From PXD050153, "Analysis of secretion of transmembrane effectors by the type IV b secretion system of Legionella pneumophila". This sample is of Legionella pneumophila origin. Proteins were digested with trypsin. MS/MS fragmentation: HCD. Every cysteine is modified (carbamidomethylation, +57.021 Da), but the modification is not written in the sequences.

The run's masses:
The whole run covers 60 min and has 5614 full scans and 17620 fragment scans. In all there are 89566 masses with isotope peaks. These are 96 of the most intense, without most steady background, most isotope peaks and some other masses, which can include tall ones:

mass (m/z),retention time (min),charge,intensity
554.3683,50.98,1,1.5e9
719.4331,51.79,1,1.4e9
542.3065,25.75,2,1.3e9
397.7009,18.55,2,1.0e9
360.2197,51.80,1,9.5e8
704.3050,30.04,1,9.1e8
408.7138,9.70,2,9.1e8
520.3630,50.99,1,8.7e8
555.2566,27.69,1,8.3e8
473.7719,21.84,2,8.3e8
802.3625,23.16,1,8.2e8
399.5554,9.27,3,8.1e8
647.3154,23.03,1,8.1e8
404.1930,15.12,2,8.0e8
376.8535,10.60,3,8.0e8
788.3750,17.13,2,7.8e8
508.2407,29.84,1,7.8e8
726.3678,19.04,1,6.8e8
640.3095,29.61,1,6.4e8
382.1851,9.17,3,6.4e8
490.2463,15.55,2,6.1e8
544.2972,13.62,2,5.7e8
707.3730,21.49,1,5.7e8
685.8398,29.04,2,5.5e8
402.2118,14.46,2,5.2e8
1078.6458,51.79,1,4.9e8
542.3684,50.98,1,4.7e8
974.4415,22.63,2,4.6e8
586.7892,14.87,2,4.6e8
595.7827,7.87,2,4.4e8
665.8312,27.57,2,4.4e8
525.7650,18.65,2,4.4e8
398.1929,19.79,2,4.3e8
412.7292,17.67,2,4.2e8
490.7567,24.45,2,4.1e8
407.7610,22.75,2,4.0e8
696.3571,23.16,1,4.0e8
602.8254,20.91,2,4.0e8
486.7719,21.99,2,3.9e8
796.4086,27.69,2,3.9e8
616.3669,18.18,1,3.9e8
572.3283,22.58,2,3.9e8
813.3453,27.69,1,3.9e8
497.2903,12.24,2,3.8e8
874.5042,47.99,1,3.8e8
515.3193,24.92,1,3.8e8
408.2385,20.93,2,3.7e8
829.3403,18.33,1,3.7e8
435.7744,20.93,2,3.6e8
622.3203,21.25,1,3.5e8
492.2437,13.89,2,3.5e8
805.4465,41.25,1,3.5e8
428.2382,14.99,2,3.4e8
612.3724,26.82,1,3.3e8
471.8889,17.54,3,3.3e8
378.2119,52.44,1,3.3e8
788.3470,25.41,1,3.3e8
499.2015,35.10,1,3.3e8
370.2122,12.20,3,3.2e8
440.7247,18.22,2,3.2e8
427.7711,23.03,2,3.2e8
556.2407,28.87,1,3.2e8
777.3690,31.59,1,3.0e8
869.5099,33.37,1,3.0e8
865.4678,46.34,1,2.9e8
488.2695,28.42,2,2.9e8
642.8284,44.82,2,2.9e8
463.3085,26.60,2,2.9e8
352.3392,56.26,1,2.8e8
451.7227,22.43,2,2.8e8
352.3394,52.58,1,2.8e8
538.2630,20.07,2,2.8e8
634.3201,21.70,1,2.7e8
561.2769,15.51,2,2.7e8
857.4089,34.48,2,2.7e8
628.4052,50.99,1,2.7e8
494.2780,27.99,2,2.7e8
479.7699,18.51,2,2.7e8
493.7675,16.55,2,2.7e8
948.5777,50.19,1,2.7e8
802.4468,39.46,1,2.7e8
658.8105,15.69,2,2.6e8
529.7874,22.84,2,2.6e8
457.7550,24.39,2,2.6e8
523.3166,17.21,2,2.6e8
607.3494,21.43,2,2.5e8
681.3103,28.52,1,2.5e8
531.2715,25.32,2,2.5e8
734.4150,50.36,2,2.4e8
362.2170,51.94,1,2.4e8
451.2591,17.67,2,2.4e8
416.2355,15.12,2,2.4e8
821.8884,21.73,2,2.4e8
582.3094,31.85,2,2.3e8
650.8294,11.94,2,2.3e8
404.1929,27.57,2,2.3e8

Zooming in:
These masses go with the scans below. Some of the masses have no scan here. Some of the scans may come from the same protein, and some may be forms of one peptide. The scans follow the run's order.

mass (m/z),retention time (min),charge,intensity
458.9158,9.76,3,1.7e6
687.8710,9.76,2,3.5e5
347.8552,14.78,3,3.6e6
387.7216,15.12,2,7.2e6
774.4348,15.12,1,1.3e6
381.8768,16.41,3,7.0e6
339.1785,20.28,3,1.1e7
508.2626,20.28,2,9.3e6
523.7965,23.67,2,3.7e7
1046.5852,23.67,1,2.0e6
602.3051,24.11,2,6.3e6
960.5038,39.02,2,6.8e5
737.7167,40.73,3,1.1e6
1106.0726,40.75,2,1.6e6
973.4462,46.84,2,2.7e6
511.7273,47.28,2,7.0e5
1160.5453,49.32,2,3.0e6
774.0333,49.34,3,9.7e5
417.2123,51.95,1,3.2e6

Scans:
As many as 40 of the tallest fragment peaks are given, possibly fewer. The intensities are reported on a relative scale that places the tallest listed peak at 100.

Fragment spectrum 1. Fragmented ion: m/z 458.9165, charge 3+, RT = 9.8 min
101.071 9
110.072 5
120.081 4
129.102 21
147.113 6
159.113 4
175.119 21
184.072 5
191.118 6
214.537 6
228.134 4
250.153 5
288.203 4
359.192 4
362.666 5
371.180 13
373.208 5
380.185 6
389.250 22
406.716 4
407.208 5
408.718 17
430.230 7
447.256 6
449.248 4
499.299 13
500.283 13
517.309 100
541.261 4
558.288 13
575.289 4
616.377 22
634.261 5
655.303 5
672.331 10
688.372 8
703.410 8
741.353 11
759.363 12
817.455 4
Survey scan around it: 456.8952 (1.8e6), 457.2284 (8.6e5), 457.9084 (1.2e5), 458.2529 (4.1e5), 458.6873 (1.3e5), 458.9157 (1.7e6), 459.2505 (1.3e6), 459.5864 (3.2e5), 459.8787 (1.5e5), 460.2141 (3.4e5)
Interpreted peaks: 175.12: y1, 288.20: y2, 389.25: y3, 517.31: y4, 616.38: y5, 703.41: y6, 817.46: y7, 359.19: b3, 430.23: b4, 558.29: b5, 672.33: b6, 759.36: b7, 380.19: b7(2+), 499.30: y4-H2O, 500.28: y4-NH3, 250.15: y4-H2O(2+), 541.26: b5-NH3, 655.30: b6-NH3, 741.35: b7-H2O, 371.18: b7-H2O(2+), 228.13: internal VQ, 101.07: Imm-Q
Proposed sequence: KTEAQNSVQTIR (very strong, 99%)
Protein: Alpha-2-macroglobulin (JBJ86_02540, A0AAN5T038)

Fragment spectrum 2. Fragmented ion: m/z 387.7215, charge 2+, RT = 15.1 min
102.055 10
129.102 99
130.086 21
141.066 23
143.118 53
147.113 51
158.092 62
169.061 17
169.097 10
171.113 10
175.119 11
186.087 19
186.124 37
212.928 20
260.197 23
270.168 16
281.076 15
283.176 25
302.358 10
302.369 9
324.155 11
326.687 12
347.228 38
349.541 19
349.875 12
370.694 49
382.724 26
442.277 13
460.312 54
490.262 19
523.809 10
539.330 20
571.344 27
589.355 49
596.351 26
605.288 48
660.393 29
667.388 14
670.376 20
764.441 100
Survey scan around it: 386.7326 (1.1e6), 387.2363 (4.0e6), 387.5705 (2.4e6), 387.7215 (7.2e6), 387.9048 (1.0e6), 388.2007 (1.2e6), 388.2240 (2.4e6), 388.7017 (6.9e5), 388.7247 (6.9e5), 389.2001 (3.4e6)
Interpreted peaks: 147.11: y1, 260.20: y2, 347.23: y3, 460.31: y4, 589.36: y5, 660.39: y6, 186.09: b2, 129.10: y1-H2O, 130.09: y1-NH3, 571.34: y5-H2O, 169.06: b2-NH3, 158.09: a2, 102.06: Imm-E
Proposed sequence: NAELSIK (very strong, 99%)
Protein: Alpha-2-macroglobulin (JBJ86_02540, A0AAN5T038)

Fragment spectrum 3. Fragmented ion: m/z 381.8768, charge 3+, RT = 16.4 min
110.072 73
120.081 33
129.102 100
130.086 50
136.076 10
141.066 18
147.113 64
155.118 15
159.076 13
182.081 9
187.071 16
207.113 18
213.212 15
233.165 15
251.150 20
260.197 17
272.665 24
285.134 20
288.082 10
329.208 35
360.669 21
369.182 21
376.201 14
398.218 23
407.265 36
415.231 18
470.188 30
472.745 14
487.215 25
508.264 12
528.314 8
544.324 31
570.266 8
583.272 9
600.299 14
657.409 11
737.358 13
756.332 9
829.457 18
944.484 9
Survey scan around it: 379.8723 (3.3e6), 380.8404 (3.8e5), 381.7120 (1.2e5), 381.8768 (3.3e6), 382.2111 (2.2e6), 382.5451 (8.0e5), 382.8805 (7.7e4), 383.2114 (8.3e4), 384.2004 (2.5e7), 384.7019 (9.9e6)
Interpreted peaks: 147.11: y1, 260.20: y2, 407.27: y3, 544.32: y4, 272.67: y4(2+), 657.41: y5, 329.21: y5(2+), 829.46: y7, 415.23: y7(2+), 944.48: y8, 472.75: y8(2+), 508.26: y9(2+), 487.22: b5, 600.30: b6, 737.36: b7, 369.18: b7(2+), 129.10: y1-H2O, 130.09: y1-NH3, 470.19: b5-NH3, 583.27: b6-NH3, 360.67: b7-NH3(2+), 376.20: parent-NH3(3+), 159.08: internal AD-CO, 187.07: internal AD, 251.15: internal LH, 285.13: internal HF, 288.08: internal DGD, 398.22: internal LHF, 110.07: Imm-H, 120.08: Imm-F
Proposed sequence: KADGDLHFIK (very strong, 99%)
Protein: Alpha-2-macroglobulin (JBJ86_02540, A0AAN5T038)

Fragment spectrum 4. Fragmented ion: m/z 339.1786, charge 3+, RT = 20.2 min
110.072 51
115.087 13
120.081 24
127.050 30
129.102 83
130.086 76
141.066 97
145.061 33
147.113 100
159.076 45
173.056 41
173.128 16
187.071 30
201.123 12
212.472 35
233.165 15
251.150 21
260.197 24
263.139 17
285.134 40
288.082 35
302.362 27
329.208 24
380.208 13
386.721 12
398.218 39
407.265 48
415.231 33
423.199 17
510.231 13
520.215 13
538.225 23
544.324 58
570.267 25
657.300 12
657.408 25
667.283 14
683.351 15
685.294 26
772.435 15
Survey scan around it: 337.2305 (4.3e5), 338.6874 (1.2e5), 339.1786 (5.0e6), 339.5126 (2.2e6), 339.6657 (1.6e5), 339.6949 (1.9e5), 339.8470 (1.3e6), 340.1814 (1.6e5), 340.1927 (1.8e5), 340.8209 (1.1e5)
Against scan 3, this peptide measures about 128.09 Da lighter. Recurring here: scan 3's y1, y2, y3, y4, y5, y5(2+) and y7(2+).
Interpreted peaks: 147.11: y1, 260.20: y2, 407.27: y3, 544.32: y4, 657.41: y5, 329.21: y5(2+), 772.44: y6, 386.72: y6(2+), 415.23: y7(2+), 187.07: b2, 129.10: y1-H2O, 130.09: y1-NH3, 159.08: a2, 145.06: internal DG-CO, 173.06: internal DG, 251.15: internal LH, 285.13: internal HF, 288.08: internal DGD, 398.22: internal LHF, 423.20: internal GDLH, 110.07: Imm-H, 120.08: Imm-F
Proposed sequence: ADGDLHFIK (very strong, 99%)
Protein: Alpha-2-macroglobulin (JBJ86_02540, A0AAN5T038)

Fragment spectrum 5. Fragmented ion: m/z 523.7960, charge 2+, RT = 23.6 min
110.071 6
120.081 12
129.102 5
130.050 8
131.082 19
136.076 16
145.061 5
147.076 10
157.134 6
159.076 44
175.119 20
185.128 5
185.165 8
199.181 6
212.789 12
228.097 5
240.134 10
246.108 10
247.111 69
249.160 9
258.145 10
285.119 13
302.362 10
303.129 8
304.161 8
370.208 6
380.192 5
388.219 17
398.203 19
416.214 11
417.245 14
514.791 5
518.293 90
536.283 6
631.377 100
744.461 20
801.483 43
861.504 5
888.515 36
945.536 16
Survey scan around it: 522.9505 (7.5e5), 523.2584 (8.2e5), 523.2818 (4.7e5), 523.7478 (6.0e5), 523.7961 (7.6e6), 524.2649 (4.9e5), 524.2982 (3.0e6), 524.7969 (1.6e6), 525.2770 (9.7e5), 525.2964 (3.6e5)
Interpreted peaks: 175.12: y1, 304.16: y2, 417.25: y3, 518.29: y4, 631.38: y5, 744.46: y6, 801.48: y7, 888.52: y8, 945.54: y9, 159.08: b2, 246.11: b3, 303.13: b4, 416.21: b5, 228.10: b3-H2O, 285.12: b4-H2O, 398.20: b5-H2O, 131.08: a2, 388.22: a5, 514.79: parent-H2O(2+), 145.06: internal GS, 240.13: internal SGL-H2O, 258.15: internal SGL
Proposed sequence: TGSGLITIER (very strong, 99%)
Protein: Alpha-2-macroglobulin (JBJ86_02540, A0AAN5T038)

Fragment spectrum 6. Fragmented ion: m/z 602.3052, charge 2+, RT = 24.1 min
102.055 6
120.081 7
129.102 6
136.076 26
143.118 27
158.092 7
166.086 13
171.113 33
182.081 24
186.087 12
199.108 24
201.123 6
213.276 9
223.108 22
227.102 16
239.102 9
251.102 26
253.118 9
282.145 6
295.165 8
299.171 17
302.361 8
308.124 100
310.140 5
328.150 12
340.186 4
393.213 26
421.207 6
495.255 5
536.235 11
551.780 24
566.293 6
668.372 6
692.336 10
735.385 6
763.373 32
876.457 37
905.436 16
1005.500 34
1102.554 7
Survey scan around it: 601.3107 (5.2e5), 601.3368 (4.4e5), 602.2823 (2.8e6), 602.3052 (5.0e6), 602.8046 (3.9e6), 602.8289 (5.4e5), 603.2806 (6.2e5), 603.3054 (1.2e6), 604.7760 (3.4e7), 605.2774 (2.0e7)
Interpreted peaks: 166.09: y1, 253.12: y2, 536.24: y5, 692.34: y6, 763.37: y7, 876.46: y8, 1005.50: y9, 1102.55: y10, 551.78: y10(2+), 199.11: b2, 328.15: b3, 668.37: b6, 310.14: b3-H2O, 171.11: a2, 340.19: internal PEL, 102.06: Imm-E, 120.08: Imm-F
Proposed sequence: TPELARPGESF (very strong, 99%)
Protein: Alpha-2-macroglobulin (JBJ86_02540, A0AAN5T038)

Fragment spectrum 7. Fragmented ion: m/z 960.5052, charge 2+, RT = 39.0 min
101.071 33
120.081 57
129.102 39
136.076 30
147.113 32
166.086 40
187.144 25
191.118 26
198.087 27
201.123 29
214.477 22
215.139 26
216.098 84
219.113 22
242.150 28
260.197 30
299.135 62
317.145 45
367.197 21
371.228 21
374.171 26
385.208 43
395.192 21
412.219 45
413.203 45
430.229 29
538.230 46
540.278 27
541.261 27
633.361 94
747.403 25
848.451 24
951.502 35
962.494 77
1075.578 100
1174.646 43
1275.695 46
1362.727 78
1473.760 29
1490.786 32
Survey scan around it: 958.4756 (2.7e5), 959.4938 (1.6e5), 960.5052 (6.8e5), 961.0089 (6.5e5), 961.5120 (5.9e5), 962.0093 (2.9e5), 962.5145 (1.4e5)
Interpreted peaks: 147.11: y1, 260.20: y2, 633.36: y5, 747.40: y6, 848.45: y7, 962.49: y8, 1075.58: y9, 1174.65: y10, 1275.70: y11, 1362.73: y12, 1490.79: y13, 216.10: b2, 317.15: b3, 430.23: b4, 129.10: y1-H2O, 371.23: y3-H2O, 1473.76: y13-NH3, 198.09: b2-H2O, 299.14: b3-H2O, 412.22: b4-H2O, 413.20: b4-NH3, 540.28: b5-H2O, 541.26: b5-NH3, 101.07: a1, 951.50: parent-H2O(2+), 187.14: internal TI-CO, 201.12: internal TV, 215.14: internal TI, 242.15: internal IQ, 374.17: internal PFE, 120.08: Imm-F
Proposed sequence: QSTIQSTVINTNPFEIK (very strong, 99%)
Protein: Alpha-2-macroglobulin (JBJ86_02540, A0AAN5T038)

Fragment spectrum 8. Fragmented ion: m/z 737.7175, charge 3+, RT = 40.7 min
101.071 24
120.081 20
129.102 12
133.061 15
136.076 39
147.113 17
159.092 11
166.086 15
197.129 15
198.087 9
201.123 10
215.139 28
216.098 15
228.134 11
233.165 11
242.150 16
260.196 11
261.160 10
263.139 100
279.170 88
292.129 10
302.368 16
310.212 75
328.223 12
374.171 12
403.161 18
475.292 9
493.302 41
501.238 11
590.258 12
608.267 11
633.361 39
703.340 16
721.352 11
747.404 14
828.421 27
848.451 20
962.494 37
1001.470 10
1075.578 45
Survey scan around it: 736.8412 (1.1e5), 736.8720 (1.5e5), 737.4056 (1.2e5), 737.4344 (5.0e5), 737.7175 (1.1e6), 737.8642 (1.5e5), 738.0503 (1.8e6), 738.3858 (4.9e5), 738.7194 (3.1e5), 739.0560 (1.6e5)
Against scan 7, this peptide measures about 291.13 Da heavier. The peaks in common include scan 7's y1, y2, y5, y6, y7, y8 and y9. Moved by the same mass: scan 7's b3 to 608.27 (b5 here), b4 to 721.35 (b6 here).
Interpreted peaks: 147.11: y1, 260.20: y2, 633.36: y5, 747.40: y6, 848.45: y7, 962.49: y8, 1075.58: y9, 292.13: b2, 608.27: b5, 721.35: b6, 129.10: y1-H2O, 403.16: b3-NH3, 590.26: b5-H2O, 703.34: b6-H2O, 101.07: a1, 374.17: internal PFE, 120.08: Imm-F, 136.08: Imm-Y
Proposed sequence: QYQSTIQSTVINTNPFEIK (very strong, 99%)
Protein: Alpha-2-macroglobulin (JBJ86_02540, A0AAN5T038)

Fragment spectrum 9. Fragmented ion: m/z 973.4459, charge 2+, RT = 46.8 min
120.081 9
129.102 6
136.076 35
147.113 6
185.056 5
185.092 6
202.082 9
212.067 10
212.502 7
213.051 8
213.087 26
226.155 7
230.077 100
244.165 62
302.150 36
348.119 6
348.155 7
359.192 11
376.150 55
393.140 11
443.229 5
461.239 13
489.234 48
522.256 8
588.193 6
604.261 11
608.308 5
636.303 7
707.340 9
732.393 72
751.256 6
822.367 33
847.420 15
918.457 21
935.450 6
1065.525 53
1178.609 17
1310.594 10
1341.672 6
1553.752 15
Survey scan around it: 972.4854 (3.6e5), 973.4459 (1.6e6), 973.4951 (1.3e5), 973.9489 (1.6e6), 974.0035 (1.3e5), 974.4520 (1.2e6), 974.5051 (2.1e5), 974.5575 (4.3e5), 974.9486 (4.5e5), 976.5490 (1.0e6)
Interpreted peaks: 147.11: y1, 244.17: y2, 359.19: y3, 522.26: y4, 732.39: y6, 847.42: y7, 918.46: y8, 1065.53: y9, 1178.61: y10, 1341.67: y11, 1553.75: y13, 230.08: b2, 393.14: b3, 129.10: y1-H2O, 226.16: y2-H2O, 212.07: b2-H2O, 213.05: b2-NH3, 588.19: b5-NH3, 751.26: b6-NH3, 202.08: a2, 185.09: internal PD-CO, 213.09: internal PD, 376.15: internal YPD, 489.23: internal PDYI, 636.30: internal PDYIF, 707.34: internal PDYIFA, 120.08: Imm-F, 136.08: Imm-Y
Proposed sequence: DNYPDYIFADPLYDPK (very strong, 99%)
Protein: Alpha-2-macroglobulin (JBJ86_02540, A0AAN5T038)

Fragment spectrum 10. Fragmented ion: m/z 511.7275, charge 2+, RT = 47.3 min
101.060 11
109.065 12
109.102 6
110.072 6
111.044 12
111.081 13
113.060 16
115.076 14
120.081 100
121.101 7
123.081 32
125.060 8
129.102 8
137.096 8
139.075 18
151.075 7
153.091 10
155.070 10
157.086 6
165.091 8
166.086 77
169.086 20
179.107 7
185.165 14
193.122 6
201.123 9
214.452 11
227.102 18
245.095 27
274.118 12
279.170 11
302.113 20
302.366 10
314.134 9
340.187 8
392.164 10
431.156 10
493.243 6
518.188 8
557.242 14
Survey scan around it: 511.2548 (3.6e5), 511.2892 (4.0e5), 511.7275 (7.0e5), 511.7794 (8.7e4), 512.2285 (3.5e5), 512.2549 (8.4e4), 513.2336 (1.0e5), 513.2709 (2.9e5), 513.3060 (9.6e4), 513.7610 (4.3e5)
Interpreted peaks: 166.09: y1, 279.17: y2, 302.11: b2, 431.16: b3, 518.19: b4, 274.12: a2, 314.13: internal ESP, 340.19: internal PEL, 120.08: Imm-F
Proposed sequence: DWESPELF (very strong, 98%)
Protein: Alpha-2-macroglobulin (JBJ86_02540, A0AAN5T038)

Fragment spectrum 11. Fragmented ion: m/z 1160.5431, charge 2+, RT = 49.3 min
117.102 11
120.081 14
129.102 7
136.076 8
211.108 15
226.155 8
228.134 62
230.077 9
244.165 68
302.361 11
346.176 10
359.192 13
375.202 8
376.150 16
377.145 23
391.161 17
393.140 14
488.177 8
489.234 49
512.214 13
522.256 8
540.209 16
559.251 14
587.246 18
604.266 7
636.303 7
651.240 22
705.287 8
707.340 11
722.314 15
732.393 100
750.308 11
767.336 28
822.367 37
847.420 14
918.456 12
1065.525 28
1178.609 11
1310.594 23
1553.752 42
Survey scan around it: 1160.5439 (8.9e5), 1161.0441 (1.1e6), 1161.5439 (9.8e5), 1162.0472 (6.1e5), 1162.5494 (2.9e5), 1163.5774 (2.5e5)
Relative to scan 9, the neutral mass is about 374.19 Da heavier. The peaks in common include that scan's y3, y4, y6, y7, y8, y9, y10 and y13. Moved by the same mass: that scan's b3 to 767.34 (b6 here).
Interpreted peaks: 244.17: y2, 359.19: y3, 522.26: y4, 732.39: y6, 847.42: y7, 918.46: y8, 1065.53: y9, 1178.61: y10, 1553.75: y13, 228.13: b2, 375.20: b3, 767.34: b6, 129.10: y1-H2O, 226.16: y2-H2O, 211.11: b2-NH3, 587.25: b5-NH3, 750.31: b6-NH3, 230.08: internal DN, 376.15: internal YPD, 377.15: internal FDN, 391.16: internal QFD, 393.14: internal DNY, 489.23: internal PDYI, 540.21: internal FDNY, 636.30: internal PDYIF, 707.34: internal PDYIFA, 120.08: Imm-F, 136.08: Imm-Y
Proposed sequence: VQFDNYPDYIFADPLYDPK (very strong, 99%)
Protein: Alpha-2-macroglobulin (JBJ86_02540, A0AAN5T038)

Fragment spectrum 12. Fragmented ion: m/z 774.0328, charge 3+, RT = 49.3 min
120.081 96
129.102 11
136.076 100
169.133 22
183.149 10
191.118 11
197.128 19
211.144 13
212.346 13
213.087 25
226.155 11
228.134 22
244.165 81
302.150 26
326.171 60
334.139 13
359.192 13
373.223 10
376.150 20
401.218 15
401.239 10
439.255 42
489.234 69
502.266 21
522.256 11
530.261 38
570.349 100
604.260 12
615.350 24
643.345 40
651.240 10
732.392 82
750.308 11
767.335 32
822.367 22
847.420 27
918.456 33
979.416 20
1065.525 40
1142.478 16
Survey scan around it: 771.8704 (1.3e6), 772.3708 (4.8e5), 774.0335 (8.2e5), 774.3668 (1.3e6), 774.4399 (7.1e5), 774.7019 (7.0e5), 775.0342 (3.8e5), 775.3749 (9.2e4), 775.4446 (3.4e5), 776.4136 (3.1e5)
Same neutral mass as scan 11, at another charge and at about the same time. Shared peaks include scan 11's b6, y2, y3, y4, y6, y7, y8 and y9.
Interpreted peaks: 244.17: y2, 359.19: y3, 522.26: y4, 732.39: y6, 847.42: y7, 918.46: y8, 1065.53: y9, 228.13: b2, 767.34: b6, 979.42: b8, 1142.48: b9, 129.10: y1-H2O, 226.16: y2-H2O, 750.31: b6-NH3, 183.15: internal PL-CO, 211.14: internal PL, 213.09: internal PD, 326.17: internal DPL, 334.14: internal FAD, 376.15: internal YPD, 489.23: internal PDYI, 120.08: Imm-F, 136.08: Imm-Y
Proposed sequence: VQFDNYPDYIFADPLYDPK (very strong, 99%)
Protein: Alpha-2-macroglobulin (JBJ86_02540, A0AAN5T038)

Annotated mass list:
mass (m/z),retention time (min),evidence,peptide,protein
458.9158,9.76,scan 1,KTEAQNSVQTIR,Alpha-2-macroglobulin (A0AAN5T038)
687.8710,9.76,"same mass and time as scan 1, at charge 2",KTEAQNSVQTIR,Alpha-2-macroglobulin (A0AAN5T038)
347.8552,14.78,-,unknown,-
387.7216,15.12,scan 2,NAELSIK,Alpha-2-macroglobulin (A0AAN5T038)
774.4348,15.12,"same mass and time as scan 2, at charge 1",NAELSIK,Alpha-2-macroglobulin (A0AAN5T038)
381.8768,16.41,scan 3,KADGDLHFIK,Alpha-2-macroglobulin (A0AAN5T038)
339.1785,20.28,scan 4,ADGDLHFIK,Alpha-2-macroglobulin (A0AAN5T038)
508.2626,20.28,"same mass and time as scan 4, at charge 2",ADGDLHFIK,Alpha-2-macroglobulin (A0AAN5T038)
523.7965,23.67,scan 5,TGSGLITIER,Alpha-2-macroglobulin (A0AAN5T038)
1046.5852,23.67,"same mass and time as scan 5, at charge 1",TGSGLITIER,Alpha-2-macroglobulin (A0AAN5T038)
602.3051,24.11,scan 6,TPELARPGESF,Alpha-2-macroglobulin (A0AAN5T038)
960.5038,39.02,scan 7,QSTIQSTVINTNPFEIK,Alpha-2-macroglobulin (A0AAN5T038)
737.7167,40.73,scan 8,QYQSTIQSTVINTNPFEIK,Alpha-2-macroglobulin (A0AAN5T038)
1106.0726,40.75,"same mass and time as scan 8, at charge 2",QYQSTIQSTVINTNPFEIK,Alpha-2-macroglobulin (A0AAN5T038)
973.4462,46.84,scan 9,DNYPDYIFADPLYDPK,Alpha-2-macroglobulin (A0AAN5T038)
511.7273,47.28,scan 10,DWESPELF,Alpha-2-macroglobulin (A0AAN5T038)
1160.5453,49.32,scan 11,VQFDNYPDYIFADPLYDPK,Alpha-2-macroglobulin (A0AAN5T038)
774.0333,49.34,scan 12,VQFDNYPDYIFADPLYDPK,Alpha-2-macroglobulin (A0AAN5T038)
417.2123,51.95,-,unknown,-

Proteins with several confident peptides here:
- Scans 1, 2, 3, 4, 5, 6, 7, 8, 9, 10, 11 and 12: 11 peptides of Alpha-2-macroglobulin (JBJ86_02540, A0AAN5T038). These scans cover residues 847-865, 935-944, 990-1008, 1054-1060, 1081-1090, 1100-1111, 1129-1136 and 1162-1172 of its 1921 residues.